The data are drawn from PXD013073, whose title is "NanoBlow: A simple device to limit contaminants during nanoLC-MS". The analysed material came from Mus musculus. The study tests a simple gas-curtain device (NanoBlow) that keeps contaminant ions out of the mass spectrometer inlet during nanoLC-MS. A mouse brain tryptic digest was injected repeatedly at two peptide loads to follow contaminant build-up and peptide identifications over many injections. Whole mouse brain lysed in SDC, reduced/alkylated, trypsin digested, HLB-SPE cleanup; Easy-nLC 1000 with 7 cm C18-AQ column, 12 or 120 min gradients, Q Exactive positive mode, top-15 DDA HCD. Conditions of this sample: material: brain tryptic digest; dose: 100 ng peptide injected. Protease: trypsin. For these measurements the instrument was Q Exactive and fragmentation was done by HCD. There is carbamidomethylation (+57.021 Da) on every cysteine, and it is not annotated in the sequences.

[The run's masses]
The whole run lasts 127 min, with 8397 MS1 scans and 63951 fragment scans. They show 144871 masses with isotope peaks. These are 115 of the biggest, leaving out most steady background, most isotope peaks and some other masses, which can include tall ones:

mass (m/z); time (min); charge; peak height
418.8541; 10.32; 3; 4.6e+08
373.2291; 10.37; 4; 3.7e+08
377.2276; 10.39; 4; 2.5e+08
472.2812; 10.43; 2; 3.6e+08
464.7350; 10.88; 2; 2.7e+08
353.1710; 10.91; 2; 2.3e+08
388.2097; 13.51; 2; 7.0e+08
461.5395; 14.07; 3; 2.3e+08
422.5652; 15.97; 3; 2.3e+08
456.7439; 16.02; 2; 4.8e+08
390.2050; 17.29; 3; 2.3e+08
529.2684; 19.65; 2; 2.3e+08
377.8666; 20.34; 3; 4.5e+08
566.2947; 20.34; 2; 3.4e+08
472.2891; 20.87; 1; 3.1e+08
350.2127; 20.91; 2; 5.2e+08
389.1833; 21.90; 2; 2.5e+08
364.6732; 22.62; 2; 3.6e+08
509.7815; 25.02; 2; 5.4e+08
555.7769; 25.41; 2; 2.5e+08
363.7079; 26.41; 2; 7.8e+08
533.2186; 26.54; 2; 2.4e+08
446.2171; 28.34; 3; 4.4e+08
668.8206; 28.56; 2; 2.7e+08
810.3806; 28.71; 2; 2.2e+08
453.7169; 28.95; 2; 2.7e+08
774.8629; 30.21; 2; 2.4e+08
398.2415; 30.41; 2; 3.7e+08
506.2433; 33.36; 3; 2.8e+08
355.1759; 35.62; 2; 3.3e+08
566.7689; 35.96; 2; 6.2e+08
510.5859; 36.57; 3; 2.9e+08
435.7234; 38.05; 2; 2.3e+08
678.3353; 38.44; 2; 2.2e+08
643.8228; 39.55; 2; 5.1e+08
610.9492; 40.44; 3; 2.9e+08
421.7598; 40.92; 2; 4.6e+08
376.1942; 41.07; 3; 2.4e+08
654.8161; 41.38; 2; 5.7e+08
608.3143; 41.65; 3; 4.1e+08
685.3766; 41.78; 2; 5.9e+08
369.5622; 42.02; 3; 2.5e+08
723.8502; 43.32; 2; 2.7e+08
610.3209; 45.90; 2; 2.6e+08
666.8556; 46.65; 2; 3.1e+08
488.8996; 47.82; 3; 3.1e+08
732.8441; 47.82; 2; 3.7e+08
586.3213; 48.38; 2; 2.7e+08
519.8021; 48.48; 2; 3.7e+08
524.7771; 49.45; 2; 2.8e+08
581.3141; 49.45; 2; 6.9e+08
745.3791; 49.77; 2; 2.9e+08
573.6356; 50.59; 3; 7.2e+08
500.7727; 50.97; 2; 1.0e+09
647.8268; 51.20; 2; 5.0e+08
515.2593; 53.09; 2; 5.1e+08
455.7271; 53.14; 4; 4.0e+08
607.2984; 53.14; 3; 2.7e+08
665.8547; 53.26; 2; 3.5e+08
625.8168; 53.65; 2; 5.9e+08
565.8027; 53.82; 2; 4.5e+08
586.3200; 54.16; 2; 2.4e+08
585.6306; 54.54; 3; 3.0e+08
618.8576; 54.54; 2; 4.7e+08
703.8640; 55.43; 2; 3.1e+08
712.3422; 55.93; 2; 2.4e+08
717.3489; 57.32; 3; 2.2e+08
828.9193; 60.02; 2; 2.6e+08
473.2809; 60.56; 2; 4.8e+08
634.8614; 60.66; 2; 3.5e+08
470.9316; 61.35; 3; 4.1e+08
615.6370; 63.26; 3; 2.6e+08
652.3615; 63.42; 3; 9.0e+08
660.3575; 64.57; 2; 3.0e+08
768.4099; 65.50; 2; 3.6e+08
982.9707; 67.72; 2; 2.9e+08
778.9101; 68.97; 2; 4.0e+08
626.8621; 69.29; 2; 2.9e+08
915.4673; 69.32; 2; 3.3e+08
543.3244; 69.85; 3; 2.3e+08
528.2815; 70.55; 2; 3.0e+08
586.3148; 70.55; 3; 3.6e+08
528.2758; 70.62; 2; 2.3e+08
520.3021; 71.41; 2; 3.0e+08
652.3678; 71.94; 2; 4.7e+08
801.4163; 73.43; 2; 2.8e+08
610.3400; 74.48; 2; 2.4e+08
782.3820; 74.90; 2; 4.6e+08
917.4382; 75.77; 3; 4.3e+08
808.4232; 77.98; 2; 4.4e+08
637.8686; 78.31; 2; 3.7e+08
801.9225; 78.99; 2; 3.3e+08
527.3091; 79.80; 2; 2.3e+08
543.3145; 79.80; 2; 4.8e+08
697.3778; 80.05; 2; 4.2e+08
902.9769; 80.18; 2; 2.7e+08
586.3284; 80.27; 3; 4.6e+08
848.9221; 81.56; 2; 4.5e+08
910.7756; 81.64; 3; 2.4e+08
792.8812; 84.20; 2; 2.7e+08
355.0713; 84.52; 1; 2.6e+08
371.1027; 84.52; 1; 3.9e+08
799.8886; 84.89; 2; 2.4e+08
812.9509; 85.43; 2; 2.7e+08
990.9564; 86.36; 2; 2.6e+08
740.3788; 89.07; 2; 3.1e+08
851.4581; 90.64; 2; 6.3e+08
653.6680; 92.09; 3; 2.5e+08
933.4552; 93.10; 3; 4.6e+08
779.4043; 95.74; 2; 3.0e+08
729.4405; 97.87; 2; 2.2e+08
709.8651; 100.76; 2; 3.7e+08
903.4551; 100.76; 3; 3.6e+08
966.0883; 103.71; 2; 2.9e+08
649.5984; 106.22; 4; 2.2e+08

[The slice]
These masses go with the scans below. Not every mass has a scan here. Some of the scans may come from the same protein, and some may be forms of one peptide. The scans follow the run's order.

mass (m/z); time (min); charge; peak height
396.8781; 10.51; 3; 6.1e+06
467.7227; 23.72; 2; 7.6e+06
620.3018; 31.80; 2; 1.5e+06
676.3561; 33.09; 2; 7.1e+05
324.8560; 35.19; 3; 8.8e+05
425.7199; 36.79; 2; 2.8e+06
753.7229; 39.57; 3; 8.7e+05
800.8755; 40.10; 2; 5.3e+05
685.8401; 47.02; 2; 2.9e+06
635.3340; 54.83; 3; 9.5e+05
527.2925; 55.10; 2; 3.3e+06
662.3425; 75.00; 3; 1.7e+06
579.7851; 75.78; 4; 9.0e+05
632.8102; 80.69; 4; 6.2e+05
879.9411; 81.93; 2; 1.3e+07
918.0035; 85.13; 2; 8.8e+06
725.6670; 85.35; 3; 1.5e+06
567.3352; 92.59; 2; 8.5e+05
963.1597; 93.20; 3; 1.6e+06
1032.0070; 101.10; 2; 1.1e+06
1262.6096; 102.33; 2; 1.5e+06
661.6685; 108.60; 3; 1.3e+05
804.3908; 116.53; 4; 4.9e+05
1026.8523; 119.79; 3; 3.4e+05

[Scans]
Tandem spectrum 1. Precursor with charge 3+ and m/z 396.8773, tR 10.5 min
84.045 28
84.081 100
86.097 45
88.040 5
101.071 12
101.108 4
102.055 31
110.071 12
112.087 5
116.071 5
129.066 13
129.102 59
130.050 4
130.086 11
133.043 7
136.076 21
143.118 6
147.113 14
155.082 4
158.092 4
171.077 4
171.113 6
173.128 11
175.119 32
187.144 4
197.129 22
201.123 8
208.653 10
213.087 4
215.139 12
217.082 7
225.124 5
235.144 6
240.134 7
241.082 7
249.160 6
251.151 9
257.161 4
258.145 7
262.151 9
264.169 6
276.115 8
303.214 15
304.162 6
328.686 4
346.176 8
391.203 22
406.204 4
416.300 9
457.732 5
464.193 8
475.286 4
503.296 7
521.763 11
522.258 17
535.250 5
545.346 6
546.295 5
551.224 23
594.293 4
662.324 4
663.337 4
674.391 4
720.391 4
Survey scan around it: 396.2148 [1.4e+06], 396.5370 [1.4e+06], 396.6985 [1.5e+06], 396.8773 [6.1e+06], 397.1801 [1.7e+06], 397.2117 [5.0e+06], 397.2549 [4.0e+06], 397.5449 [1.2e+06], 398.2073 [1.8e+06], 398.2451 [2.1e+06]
Peak identities: 84.045: imm E-H2O, 84.081: imm K-NH3, 86.097: imm L/I, 101.071: imm Q, 101.108: a1, 102.055: imm E, 112.087: imm R-NH3, 158.092: y1-NH3, 175.119: y1, 208.653: y3²⁺, 240.134: b2-NH3, 257.161: b2, 264.169: y4-H2O²⁺, 303.214: y2, 328.686: y5-H2O²⁺, 391.203: prec-NH3³⁺, 416.300: y3, 457.732: y7-H2O²⁺, 521.763: y8-H2O²⁺, 522.258: y8-NH3²⁺, 545.346: y4, 674.391: y5
First choice: KQEEEEIKR, firm, 99%

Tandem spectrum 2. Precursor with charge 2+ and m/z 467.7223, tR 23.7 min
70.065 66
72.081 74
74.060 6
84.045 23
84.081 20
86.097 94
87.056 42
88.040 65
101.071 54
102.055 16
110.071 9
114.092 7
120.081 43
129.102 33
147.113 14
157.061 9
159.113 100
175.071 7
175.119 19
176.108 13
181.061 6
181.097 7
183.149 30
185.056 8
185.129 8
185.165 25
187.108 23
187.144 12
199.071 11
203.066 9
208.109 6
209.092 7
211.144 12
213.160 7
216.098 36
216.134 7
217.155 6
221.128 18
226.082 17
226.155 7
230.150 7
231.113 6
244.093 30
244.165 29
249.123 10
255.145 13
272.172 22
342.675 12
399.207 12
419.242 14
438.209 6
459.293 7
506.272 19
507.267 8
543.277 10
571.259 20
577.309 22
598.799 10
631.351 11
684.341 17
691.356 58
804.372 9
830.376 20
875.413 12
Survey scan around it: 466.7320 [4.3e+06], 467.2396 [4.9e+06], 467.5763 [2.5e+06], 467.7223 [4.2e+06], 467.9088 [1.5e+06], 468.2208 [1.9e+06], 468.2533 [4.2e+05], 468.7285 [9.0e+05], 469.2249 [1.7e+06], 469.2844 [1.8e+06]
Peak identities: 70.065: imm P, 84.045: imm E-H2O, 87.056: a1, 102.055: imm E, 120.081: imm F, 175.119: y1, 216.098: a2, 226.082: b2-H2O, 244.093: b2, 255.145: y2-NH3, 272.172: y2, 419.242: y3, 506.272: y4, 577.309: y5, 691.356: y6
First choice: NENASFPR, firm, 99%

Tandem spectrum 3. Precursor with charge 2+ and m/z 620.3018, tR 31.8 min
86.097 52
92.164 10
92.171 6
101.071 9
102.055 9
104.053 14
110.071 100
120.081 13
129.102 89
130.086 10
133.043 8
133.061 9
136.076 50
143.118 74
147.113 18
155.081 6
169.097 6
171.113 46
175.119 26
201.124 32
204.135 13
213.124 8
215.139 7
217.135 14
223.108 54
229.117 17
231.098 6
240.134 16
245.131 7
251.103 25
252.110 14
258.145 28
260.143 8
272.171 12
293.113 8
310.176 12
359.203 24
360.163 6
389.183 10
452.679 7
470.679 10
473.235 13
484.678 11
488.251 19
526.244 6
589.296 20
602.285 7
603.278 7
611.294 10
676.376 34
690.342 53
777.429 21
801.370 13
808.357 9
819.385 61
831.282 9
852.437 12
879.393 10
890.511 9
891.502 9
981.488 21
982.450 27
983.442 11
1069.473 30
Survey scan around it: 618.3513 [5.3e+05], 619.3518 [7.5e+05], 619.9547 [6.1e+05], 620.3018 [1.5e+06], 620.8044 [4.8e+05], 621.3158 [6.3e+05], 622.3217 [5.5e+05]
Peak identities: 86.097: imm L/I, 102.055: imm E, 136.076: imm Y, 143.118: a2, 171.113: b2, 175.119: y1, 201.124: int. LS, 223.108: int. SY-CO, 231.098: int. ET, 240.134: b3-H2O, 251.103: int. SY, 258.145: b3, 272.171: y2, 293.113: int. YE, 359.203: y3, 488.251: y4, 526.244: y9-H2O²⁺, 589.296: y5, 611.294: prec-H2O²⁺, 690.342: y6, 801.370: y7-H2O, 819.385: y7, 982.450: y8, 1069.473: y9
First choice: GLSYETTESPR, firm, 99%

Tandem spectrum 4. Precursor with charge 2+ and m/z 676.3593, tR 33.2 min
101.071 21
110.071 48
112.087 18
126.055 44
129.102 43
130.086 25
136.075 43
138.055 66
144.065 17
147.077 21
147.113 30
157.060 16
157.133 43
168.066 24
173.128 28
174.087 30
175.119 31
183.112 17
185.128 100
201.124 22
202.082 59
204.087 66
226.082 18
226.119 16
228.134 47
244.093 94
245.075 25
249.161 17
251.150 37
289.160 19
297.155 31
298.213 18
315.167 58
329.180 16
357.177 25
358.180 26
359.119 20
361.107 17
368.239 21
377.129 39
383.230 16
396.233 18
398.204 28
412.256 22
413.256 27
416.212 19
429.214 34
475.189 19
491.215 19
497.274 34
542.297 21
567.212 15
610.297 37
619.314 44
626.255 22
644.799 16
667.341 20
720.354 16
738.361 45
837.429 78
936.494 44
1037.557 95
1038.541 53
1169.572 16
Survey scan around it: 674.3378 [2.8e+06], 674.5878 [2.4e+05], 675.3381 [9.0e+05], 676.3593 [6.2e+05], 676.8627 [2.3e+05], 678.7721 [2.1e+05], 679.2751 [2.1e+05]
Peak identities: 101.071: imm Q, 129.102: y1-H2O, 130.086: y1-NH3, 147.113: y1, 174.087: a2, 202.082: b2, 297.155: b3-H2O, 315.167: b3, 398.204: b4-H2O, 416.212: b4, 497.274: b5-H2O, 610.297: y6, 667.341: prec-H2O²⁺, 720.354: y7-H2O, 738.361: y7, 837.429: y8, 936.494: y9, 1037.557: y10
First choice: NSLTVVQSSTSTK, firm, 99%

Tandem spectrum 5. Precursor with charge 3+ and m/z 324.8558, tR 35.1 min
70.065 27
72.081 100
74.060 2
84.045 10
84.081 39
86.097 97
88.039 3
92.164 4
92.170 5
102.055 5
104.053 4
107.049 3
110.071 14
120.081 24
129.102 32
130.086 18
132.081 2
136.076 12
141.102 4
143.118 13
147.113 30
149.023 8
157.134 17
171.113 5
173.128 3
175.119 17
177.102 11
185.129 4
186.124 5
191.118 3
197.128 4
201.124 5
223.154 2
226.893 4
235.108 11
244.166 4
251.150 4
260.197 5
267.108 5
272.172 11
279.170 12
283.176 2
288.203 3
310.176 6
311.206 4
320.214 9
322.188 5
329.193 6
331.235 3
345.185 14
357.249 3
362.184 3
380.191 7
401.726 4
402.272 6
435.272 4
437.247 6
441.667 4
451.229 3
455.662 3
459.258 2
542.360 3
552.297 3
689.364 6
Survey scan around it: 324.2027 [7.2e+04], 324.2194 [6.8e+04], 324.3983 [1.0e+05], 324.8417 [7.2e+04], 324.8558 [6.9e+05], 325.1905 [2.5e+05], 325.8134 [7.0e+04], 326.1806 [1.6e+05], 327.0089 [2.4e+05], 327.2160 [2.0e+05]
Peak identities: 72.081: imm V, 74.060: y1²⁺, 84.045: imm E-H2O, 84.081: imm K-NH3, 86.097: imm L/I, 102.055: imm E, 110.071: imm H, 129.102: y1-H2O, 130.086: y1-NH3, 136.076: imm Y, 143.118: a2, 147.113: y1, 157.134: int. AL-CO, 171.113: b2, 185.129: int. AL, 223.154: int. LH-CO, 251.150: int. LH, 267.108: int. HE, 310.176: y2, 322.188: int. ALH, 345.185: y5²⁺, 362.184: int. LHE-H2O, 380.191: int. LHE, 401.726: y6²⁺, 437.247: y7²⁺, 451.229: int. ALHE, 552.297: y4, 689.364: y5
First choice: VALHELYK, firm, 99%

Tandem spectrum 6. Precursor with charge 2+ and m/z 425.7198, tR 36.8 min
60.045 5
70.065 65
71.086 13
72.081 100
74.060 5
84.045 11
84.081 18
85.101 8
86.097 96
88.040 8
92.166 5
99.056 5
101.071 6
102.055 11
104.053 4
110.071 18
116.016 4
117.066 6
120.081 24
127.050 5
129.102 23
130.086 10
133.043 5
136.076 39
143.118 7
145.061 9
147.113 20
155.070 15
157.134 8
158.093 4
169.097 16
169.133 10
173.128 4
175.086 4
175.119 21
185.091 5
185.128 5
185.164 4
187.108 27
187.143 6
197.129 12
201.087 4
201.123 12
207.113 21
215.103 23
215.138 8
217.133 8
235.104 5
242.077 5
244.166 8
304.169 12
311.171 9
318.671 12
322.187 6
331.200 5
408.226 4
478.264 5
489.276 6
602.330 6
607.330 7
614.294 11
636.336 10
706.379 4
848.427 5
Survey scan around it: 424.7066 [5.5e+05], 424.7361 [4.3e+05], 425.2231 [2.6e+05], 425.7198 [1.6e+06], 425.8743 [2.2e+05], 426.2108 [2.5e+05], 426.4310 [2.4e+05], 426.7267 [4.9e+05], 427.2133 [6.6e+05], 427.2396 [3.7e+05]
Peak identities: 60.045: imm S, 70.065: imm P, 84.081: imm K-NH3, 86.097: imm L/I, 88.040: imm D, 117.066: a2, 120.081: imm F, 127.050: b2-H2O, 129.102: y1-H2O, 130.086: y1-NH3, 145.061: b2, 147.113: y1, 242.077: b3-H2O, 244.166: y2, 331.200: y3, 478.264: y4, 706.379: y6
First choice: GSDLFSPK, firm, 99%

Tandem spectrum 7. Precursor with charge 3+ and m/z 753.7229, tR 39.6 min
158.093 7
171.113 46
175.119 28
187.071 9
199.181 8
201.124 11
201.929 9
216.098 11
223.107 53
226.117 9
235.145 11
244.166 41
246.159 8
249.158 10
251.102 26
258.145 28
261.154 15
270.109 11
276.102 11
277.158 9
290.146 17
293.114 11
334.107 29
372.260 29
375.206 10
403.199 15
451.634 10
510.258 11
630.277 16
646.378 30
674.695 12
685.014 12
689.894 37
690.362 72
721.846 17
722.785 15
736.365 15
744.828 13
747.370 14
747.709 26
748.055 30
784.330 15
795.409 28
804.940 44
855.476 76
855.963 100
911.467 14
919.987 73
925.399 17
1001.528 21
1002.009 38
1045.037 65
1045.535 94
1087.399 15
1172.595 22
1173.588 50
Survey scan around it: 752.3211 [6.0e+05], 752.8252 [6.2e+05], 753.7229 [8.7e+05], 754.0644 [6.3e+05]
Peak identities: 171.113: b2, 235.145: y4-H2O²⁺, 244.166: y2, 258.145: b3, 372.260: y3, 403.199: b4-H2O, 646.378: y12²⁺, 689.894: y13²⁺, 748.055: prec-NH3³⁺, 804.940: y15²⁺, 911.467: y17-NH3²⁺, 919.987: y17²⁺, 1001.528: y18²⁺, 1045.037: y19²⁺, 1045.535: y19²⁺ M+1
First choice: GLSYETTESPRPVGQVADKPK, good, 90%

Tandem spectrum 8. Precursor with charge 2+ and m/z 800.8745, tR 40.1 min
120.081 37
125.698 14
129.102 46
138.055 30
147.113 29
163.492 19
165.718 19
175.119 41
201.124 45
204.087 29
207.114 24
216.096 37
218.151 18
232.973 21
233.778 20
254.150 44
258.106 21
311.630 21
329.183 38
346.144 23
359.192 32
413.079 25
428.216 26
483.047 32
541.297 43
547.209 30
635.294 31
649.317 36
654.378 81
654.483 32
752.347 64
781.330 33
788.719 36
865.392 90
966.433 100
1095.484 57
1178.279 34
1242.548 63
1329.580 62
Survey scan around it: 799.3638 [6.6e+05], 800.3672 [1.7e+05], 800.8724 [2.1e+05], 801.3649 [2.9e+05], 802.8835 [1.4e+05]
Peak identities: 120.081: imm F, 129.102: y1-H2O, 147.113: y1, 201.124: y2-NH3, 216.096: int. SQ, 218.151: y2, 254.150: b3-H2O, 258.106: int. QE, 329.183: y3-H2O, 359.192: b4, 635.294: b6, 649.317: y6, 865.392: y8, 966.433: y9, 1095.484: y10, 1242.548: y11, 1329.580: y12
First choice: ASLSFETSESSQEAK, firm, 99%

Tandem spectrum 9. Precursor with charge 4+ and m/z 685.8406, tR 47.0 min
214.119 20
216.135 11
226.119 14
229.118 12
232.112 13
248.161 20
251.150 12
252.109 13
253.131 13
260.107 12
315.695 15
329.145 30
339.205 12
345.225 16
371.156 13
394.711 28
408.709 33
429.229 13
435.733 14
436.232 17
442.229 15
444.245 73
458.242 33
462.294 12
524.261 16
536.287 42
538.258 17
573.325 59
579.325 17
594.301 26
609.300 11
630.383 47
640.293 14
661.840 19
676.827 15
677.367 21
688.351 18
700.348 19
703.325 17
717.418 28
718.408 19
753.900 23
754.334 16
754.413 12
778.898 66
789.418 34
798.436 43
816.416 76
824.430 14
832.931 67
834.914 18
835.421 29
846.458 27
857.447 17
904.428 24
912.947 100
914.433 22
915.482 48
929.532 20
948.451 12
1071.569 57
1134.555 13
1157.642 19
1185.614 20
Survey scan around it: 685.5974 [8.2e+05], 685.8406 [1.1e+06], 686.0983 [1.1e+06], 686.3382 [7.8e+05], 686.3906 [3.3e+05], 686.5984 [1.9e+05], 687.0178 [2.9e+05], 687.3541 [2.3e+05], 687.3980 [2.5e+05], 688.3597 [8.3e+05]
Peak identities: 216.135: b2, 226.119: int. PQ, 229.118: int. DL, 232.112: int. VC-CO, 248.161: y2, 251.150: int. LH, 252.109: int. HN, 260.107: int. VC, 315.695: y6²⁺, 408.709: b7²⁺, 436.232: int. ALHN, 442.229: b4-NH3, 458.242: b8²⁺, 462.294: y4, 536.287: y10²⁺, 538.258: b9²⁺, 630.383: y6, 661.840: y12²⁺, 700.348: b13-H2O²⁺, 703.325: b6, 717.418: y7, 753.900: y14²⁺, 789.418: y15²⁺, 816.416: b7, 824.430: y16-NH3²⁺, 832.931: y16²⁺, 834.914: b15²⁺, 835.421: b15²⁺ M+1, 846.458: y8, 904.428: y17-NH3²⁺, 912.947: y17²⁺, 915.482: b8, 1071.569: y10, 1185.614: y11
First choice: SKDKEDLVCSAALHNPQESPATLTK via the M+1 peak, good, 90%

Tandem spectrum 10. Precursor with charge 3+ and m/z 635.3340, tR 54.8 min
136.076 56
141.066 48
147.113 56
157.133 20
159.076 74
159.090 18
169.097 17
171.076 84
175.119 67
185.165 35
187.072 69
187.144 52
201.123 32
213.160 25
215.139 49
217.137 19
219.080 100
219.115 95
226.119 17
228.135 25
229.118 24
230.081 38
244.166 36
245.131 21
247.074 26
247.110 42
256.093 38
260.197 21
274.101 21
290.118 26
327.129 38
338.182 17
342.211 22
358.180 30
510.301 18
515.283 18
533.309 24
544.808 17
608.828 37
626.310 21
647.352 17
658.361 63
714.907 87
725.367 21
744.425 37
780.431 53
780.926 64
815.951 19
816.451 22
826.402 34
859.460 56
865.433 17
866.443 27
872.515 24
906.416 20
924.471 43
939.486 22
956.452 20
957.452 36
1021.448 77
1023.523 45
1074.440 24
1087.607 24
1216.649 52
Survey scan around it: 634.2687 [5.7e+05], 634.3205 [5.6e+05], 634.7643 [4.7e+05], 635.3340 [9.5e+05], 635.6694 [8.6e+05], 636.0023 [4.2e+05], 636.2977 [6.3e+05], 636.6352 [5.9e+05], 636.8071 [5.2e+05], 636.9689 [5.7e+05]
Peak identities: 159.076: a2, 175.119: y1, 187.072: b2, 256.093: b3-H2O, 274.101: b3, 290.118: int. SAM, 327.129: b4-H2O, 608.828: y10²⁺, 658.361: y11²⁺, 714.907: y12²⁺, 744.425: y6, 780.431: y13²⁺, 780.926: y13²⁺ M+1, 815.951: y14²⁺, 816.451: y14²⁺ M+1, 859.460: y15²⁺, 865.433: b16²⁺, 872.515: y7, 1087.607: y9, 1216.649: y10
First choice: GESAMLVENTKEEVIVR, firm, 99%

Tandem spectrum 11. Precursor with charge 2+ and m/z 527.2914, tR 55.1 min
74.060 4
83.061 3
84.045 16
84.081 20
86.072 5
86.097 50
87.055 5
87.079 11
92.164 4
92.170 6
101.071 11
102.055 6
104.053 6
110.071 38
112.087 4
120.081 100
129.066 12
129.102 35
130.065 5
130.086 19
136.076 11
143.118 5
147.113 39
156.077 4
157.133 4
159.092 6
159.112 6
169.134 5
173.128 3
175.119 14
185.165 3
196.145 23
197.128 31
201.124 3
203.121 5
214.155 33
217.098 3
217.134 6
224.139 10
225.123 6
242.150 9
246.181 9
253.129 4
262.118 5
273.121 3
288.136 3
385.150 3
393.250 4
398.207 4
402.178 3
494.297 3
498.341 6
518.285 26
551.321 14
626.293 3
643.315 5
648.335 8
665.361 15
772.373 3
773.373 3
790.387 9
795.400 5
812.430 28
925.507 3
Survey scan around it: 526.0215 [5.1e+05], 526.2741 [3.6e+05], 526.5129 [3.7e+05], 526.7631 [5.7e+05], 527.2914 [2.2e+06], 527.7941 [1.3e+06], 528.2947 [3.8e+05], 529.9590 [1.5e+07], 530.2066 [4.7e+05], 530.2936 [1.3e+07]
Peak identities: 74.060: imm T, 84.045: imm Q-NH3, 84.081: imm K-NH3, 86.097: imm L/I, 87.055: imm N, 101.071: a1, 120.081: imm F, 129.102: y1-H2O, 130.086: y1-NH3, 147.113: y1, 214.155: a2, 224.139: b2-H2O, 225.123: b2-NH3, 242.150: b2, 246.181: y2, 262.118: int. FN, 273.121: int. NGT, 393.250: y3, 398.207: y7-NH3²⁺, 494.297: y4, 518.285: prec-H2O²⁺, 551.321: y5, 643.315: b6-H2O, 648.335: y6-NH3, 665.361: y6, 790.387: b7-H2O, 795.400: y7-NH3, 812.430: y7, 925.507: y8
First choice: QIFNGTFVK, firm, 99%

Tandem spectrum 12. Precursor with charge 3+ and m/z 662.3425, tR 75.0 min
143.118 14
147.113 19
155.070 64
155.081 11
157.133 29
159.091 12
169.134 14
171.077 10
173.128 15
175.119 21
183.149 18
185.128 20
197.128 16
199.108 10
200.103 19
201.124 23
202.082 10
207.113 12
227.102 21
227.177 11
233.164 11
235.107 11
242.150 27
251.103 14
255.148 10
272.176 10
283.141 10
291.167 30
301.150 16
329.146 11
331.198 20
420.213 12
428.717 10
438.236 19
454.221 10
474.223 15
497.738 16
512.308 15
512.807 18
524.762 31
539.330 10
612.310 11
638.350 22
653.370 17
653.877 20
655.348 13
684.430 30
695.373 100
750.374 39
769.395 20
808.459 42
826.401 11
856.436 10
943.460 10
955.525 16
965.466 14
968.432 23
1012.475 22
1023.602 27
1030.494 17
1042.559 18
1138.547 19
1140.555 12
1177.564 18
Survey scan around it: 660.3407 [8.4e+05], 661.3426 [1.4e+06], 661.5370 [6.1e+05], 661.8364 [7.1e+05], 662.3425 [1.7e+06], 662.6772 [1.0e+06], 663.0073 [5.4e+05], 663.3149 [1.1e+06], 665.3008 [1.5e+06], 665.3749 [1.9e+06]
Peak identities: 147.113: y1, 283.141: int. VSN-H2O, 291.167: y3, 301.150: int. VSN, 428.717: b8²⁺, 438.236: y4, 638.350: y6, 655.348: b6, 695.373: y7, 750.374: y15-NH3²⁺, 769.395: b7, 808.459: y8, 856.436: b8, 943.460: b9, 955.525: y9, 1012.475: b10-H2O, 1030.494: b10, 1042.559: y10, 1177.564: b11
First choice: SQRPVSNSSSFLGSLFGSK, firm, 99%

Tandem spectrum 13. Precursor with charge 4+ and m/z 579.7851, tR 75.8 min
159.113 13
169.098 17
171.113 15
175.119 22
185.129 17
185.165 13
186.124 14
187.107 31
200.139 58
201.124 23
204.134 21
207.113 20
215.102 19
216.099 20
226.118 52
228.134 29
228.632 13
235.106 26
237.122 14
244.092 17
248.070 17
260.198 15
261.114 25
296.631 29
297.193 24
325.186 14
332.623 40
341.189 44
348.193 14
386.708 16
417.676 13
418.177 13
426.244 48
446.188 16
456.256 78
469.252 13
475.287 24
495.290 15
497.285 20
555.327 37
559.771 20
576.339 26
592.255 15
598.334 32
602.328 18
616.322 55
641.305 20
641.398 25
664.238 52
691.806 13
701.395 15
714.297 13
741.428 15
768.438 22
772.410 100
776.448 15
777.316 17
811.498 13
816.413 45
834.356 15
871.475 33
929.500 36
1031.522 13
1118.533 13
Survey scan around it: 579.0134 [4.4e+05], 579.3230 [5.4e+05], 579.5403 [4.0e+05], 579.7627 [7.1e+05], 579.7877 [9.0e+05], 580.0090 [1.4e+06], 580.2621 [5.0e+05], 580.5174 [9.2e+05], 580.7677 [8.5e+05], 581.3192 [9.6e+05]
Peak identities: 175.119: y1, 602.328: y5, 701.395: y6, 816.413: y7
First choice: TMPLPANCPSIAVM[+15.9949]DVAENIR via the M+1 peak, speculative, 25%; alternatively GLPGETGAPGFRGSQGM[+15.9949]PGMPGLK via the M+1 peak, speculative, 5%
Different peptides fit this precursor.

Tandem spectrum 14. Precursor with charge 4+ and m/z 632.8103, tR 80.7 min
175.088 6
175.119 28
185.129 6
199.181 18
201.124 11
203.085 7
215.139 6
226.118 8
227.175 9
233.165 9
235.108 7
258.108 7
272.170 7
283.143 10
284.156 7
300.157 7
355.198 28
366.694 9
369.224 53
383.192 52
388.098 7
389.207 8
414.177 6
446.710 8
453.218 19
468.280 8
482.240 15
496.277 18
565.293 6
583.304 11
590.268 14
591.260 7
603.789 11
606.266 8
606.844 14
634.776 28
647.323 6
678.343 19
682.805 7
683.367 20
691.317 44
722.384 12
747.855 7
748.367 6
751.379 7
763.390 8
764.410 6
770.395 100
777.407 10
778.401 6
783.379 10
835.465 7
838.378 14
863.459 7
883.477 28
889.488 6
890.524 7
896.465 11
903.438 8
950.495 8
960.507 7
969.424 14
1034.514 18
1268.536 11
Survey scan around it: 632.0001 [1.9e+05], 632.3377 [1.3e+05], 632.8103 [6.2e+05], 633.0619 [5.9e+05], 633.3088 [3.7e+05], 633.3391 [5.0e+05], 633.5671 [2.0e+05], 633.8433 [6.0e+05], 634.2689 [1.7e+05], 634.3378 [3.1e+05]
Peak identities: 175.119: y1, 258.108: int. ADA, 300.157: int. DAI, 389.207: b7²⁺, 482.240: b9²⁺, 565.293: b11-H2O²⁺, 590.268: y4, 606.266: y9²⁺, 634.776: y10²⁺, 678.343: b6, 682.805: y11-NH3²⁺, 691.317: y5, 747.855: y12²⁺, 777.407: b7, 783.379: y13²⁺, 838.378: y6, 969.424: y7, 1034.514: b10, 1268.536: y10
First choice: LMHAPQVADAILGNQMFTHYDR, firm, 99%

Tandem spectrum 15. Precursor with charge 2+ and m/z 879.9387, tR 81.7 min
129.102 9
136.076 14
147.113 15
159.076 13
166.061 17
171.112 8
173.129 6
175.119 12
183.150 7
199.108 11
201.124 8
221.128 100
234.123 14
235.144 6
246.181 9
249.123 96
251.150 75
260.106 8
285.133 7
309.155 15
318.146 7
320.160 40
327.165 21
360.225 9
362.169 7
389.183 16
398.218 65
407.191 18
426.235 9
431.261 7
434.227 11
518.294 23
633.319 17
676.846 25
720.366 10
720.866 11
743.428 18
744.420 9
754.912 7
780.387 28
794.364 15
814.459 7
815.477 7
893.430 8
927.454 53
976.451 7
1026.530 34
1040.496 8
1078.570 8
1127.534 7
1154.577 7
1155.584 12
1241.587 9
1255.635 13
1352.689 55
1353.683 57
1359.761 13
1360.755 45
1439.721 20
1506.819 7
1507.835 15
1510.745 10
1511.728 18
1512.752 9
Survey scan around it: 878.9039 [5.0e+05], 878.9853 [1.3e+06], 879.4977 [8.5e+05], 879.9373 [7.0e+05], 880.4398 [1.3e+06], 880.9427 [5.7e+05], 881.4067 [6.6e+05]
Peak identities: 129.102: y1-H2O, 147.113: y1, 159.076: int. AS, 171.112: int. PT-CO, 199.108: int. PT, 221.128: a2, 246.181: y2, 249.123: b2, 309.155: int. PTQ-H2O, 320.160: b3, 327.165: int. PTQ, 360.225: y3, 389.183: b4-H2O, 407.191: b4, 426.235: int. PTQV, 431.261: y4, 518.294: y5, 633.319: y6, 676.846: y12²⁺, 720.366: y13²⁺, 720.866: y13²⁺ M+1, 780.387: y7, 927.454: y8, 1026.530: y9, 1154.577: y10, 1241.587: b11, 1255.635: y11, 1352.689: y12, 1353.683: y12 M+1, 1439.721: y13, 1510.745: y14
First choice: TFASPTQVFFDSANVK, firm, 99%

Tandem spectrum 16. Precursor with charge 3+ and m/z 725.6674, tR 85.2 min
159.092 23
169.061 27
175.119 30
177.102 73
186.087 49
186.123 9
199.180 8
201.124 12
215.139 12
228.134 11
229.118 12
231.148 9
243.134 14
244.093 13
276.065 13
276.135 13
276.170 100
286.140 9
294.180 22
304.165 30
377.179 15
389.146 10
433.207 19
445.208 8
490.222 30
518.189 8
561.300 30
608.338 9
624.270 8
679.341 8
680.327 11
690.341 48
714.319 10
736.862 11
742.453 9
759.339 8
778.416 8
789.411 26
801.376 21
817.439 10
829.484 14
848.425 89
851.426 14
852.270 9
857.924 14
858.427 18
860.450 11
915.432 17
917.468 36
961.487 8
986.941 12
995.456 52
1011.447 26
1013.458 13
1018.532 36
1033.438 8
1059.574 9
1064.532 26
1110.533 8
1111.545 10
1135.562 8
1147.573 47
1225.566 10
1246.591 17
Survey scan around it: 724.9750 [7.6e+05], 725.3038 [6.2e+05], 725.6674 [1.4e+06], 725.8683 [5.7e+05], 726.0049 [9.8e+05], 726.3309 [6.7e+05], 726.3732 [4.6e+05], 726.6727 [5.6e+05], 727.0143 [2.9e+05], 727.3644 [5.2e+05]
Peak identities: none made
First choice: none found

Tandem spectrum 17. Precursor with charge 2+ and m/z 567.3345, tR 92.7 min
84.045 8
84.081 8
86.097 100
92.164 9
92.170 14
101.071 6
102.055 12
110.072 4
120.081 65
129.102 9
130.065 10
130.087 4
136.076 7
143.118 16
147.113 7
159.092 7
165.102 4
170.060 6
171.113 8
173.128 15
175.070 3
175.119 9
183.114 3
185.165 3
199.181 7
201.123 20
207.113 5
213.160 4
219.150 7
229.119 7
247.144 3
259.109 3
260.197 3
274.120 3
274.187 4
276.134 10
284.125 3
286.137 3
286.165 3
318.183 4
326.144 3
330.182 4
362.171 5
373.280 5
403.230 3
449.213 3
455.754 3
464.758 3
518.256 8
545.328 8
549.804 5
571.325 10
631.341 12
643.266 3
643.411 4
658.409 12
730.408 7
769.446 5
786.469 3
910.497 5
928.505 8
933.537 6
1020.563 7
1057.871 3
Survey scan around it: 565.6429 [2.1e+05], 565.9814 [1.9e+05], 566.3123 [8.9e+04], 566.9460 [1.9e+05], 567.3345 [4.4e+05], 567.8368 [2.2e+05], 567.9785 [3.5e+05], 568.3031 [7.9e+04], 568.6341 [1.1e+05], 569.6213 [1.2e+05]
Peak identities: 84.045: imm Q-NH3, 84.081: imm K-NH3, 86.097: imm L/I, 101.071: imm Q, 120.081: imm F, 129.102: y1-H2O, 130.087: y1-NH3, 143.118: int. LG-CO, 147.113: y1, 171.113: int. LG, 173.128: a2, 183.114: b2-H2O, 201.123: b2, 229.119: int. DL, 260.197: y2, 276.134: int. FQ, 286.137: int. LGD, 330.182: b3-H2O, 373.280: y3, 545.328: y5, 571.325: b5-H2O, 658.409: y6, 769.446: y7-NH3, 786.469: y7, 933.537: y8, 1020.563: y9
First choice: LSFQLGDLLK, firm, 99%

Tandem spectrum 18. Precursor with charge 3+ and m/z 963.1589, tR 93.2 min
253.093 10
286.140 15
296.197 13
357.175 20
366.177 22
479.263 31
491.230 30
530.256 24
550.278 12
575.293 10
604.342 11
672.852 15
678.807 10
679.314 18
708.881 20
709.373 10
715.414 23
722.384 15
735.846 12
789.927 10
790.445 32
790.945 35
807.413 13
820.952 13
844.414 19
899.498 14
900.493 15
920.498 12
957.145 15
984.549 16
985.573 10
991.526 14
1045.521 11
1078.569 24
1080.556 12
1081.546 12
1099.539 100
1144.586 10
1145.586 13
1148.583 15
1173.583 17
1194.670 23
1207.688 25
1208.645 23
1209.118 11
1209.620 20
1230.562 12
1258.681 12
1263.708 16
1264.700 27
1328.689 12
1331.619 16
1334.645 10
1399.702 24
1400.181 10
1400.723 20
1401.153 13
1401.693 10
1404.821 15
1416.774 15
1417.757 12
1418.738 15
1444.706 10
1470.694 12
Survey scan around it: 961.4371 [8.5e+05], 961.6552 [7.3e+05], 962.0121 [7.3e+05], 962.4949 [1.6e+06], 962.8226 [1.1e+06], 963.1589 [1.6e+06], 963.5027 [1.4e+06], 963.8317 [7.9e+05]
Peak identities: 253.093: b2, 296.197: int. PVV, 366.177: b3, 479.263: b4, 530.256: y4, 550.278: y11²⁺, 672.852: b12²⁺, 722.384: b13²⁺, 844.414: y8, 957.145: prec-H2O³⁺, 1099.539: y11, 1148.583: b10, 1230.562: y12, 1331.619: y13, 1444.706: y14
First choice: DHILPPTTICPVVLTMPSAGASVPEER, good, 90%

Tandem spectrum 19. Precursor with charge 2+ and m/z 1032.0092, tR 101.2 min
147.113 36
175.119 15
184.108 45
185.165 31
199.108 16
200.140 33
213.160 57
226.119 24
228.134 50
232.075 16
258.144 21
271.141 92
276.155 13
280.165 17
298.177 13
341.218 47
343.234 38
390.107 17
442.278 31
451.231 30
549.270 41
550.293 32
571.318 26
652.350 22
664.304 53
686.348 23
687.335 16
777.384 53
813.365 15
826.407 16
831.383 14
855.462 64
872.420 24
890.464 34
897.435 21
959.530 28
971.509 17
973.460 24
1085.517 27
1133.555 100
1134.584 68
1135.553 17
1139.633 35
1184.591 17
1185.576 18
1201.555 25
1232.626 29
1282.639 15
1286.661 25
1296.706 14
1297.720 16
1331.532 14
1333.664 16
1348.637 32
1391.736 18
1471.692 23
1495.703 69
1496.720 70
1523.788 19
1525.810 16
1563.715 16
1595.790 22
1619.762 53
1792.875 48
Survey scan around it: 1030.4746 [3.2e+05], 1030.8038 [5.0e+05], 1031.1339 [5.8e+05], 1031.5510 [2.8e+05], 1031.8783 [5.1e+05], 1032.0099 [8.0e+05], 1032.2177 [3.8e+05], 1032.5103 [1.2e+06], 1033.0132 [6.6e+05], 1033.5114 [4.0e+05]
Peak identities: 147.113: y1, 185.165: a2, 213.160: b2, 258.144: y2-H2O, 276.155: y2, 390.107: int. CGGD, 549.270: y4, 664.304: y5, 687.335: y12-NH3²⁺, 777.384: y6, 813.365: b9-H2O, 831.383: b9, 890.464: y7, 973.460: y18-H2O²⁺, 1133.555: y9, 1232.626: y10, 1333.664: y11, 1496.720: b15-H2O, 1619.762: y15
First choice: VLACGGDGTVGWILDCIEK, firm, 99%

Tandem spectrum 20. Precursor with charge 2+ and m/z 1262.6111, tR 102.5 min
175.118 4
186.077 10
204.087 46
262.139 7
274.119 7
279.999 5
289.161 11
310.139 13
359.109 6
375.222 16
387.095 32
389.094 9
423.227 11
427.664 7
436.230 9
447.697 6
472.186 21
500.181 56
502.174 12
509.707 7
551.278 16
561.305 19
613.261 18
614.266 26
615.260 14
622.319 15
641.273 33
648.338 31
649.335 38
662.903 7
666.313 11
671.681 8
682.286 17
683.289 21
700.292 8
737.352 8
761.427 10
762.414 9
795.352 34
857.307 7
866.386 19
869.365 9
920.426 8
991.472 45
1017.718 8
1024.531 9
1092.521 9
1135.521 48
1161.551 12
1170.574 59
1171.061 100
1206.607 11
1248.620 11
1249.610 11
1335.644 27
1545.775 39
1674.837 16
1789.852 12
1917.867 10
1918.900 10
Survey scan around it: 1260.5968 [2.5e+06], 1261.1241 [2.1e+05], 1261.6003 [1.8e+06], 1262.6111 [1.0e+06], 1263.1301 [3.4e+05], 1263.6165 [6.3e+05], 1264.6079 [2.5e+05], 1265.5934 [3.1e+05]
Peak identities: 175.118: y1, 289.161: y3, 310.139: int. PPD, 423.227: int. PPDL, 436.230: y4, 551.278: int. PPDLQ, 622.319: y5, 666.313: int. PPDLQD, 991.472: y9, 1135.521: y11, 1161.551: y22-H2O²⁺, 1170.574: y22²⁺, 1248.620: y12, 1335.644: y13, 1545.775: y15, 1674.837: y16, 1789.852: y17
First choice: [+42.0106]-AAPPDLQDEPLSLGSPGSQWFGGR, firm, 99%

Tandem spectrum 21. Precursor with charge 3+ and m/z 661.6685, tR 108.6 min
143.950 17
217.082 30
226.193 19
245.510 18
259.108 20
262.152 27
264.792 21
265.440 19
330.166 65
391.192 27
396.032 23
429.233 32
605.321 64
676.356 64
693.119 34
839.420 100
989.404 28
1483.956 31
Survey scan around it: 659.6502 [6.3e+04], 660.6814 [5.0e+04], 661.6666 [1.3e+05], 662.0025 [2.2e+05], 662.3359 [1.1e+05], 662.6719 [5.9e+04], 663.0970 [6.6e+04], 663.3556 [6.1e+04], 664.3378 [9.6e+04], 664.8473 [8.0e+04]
Peak identities: 217.082: b2, 262.152: y2, 330.166: b3, 391.192: y3, 429.233: b4, 605.321: y5, 676.356: y6, 839.420: y7
First choice: TDLVSQMQQLYATLESR, firm, 99%

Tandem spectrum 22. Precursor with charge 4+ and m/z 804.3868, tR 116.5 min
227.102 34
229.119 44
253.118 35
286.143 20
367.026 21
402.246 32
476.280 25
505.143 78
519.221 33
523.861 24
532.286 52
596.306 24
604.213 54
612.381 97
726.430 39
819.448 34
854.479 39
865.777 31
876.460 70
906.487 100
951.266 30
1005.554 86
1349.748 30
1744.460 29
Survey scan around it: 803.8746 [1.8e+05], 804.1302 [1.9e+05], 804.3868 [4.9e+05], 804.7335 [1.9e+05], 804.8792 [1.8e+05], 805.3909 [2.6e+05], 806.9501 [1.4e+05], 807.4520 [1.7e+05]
Peak identities: none made
First choice: none found

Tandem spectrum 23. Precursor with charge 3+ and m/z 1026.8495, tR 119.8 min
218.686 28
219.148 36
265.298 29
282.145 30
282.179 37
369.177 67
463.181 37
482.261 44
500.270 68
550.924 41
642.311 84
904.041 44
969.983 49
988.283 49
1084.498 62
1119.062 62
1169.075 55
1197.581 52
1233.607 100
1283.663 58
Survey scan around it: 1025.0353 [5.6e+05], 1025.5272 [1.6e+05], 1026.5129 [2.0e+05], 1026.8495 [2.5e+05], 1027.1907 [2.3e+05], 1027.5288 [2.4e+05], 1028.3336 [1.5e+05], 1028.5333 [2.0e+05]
Peak identities: 369.177: b4-H2O, 482.261: b5-H2O, 500.270: b5, 642.311: y5, 969.983: y20²⁺, 1084.498: y11, 1169.075: y24²⁺, 1197.581: y12, 1233.607: y25²⁺
First choice: GDITLLEVDAIVNAAN[+0.9840]ASLLGGGGVDGCIHR, speculative, 25%; alternatively GDITLLEVDAIVN[+0.9840]AANASLLGGGGVDGCIHR, speculative, 25%
The peaks do not settle the modification site.

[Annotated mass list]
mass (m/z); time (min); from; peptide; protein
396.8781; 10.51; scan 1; KQEEEEIKR; Iqsec2
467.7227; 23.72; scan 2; NENASFPR; Rtn4
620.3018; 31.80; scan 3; GLSYETTESPR; Rtn1
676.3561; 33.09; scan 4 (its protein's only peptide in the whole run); NSLTVVQSSTSTK; Ppp2r5c (rests on one peptide)
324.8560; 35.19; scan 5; VALHELYK; Plxnb1
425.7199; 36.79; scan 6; GSDLFSPK; Vps45
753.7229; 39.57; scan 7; GLSYETTESPRPVGQVADKPK; Rtn1
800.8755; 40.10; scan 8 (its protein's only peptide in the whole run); ASLSFETSESSQEAK; Ip6k1 (rests on one peptide)
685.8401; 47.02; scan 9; SKDKEDLVCSAALHNPQESPATLTK via the M+1 peak; Rtn4
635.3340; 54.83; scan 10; GESAMLVENTKEEVIVR; Rtn4
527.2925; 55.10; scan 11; QIFNGTFVK; Rpl7
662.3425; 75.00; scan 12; SQRPVSNSSSFLGSLFGSK; Iqsec2
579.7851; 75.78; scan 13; TMPLPANCPSIAVM[+15.9949]DVAENIR via the M+1 peak (only a guess); -
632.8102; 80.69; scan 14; LMHAPQVADAILGNQMFTHYDR; Cltc
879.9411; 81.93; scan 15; TFASPTQVFFDSANVK; Atp5f1d
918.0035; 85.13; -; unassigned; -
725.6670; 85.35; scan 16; unassigned; -
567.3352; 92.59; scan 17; LSFQLGDLLK; Ptprn2
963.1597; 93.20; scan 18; DHILPPTTICPVVLTMPSAGASVPEER; Dgkb
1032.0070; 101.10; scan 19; VLACGGDGTVGWILDCIEK; Dgkb
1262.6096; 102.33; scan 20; [+42.0106]-AAPPDLQDEPLSLGSPGSQWFGGR; Rtn1
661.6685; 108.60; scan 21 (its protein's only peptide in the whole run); TDLVSQMQQLYATLESR; Kazn (rests on one peptide)
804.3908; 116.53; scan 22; unassigned; -
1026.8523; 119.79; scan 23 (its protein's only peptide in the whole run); GDITLLEVDAIVNAAN[+0.9840]ASLLGGGGVDGCIHR (only a guess); Macrod2, if the peptide is right (rests on one peptide)

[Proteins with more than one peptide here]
- Scans 1 and 12: 2 peptides of IQ motif and SEC7 domain-containing protein 2 (Iqsec2, Q5DU25). These scans cover residues 297-305 and 1184-1202 of its 1478 residues.
- Scans 2, 9 and 10: 3 peptides of Reticulon-4 (Rtn4, Q99P72). These scans cover residues 294-335 and 422-429 of its 1162 residues.
- Scans 3, 7 and 20: 3 peptides of Reticulon-1 (Rtn1, Q8K0T0). These scans cover residues 2-25 and 365-385 of its 780 residues.
- Scans 18 and 19: 2 peptides of Diacylglycerol kinase beta (Dgkb, Q6NS52). These scans cover residues 364-390 and 489-507 of its 802 residues.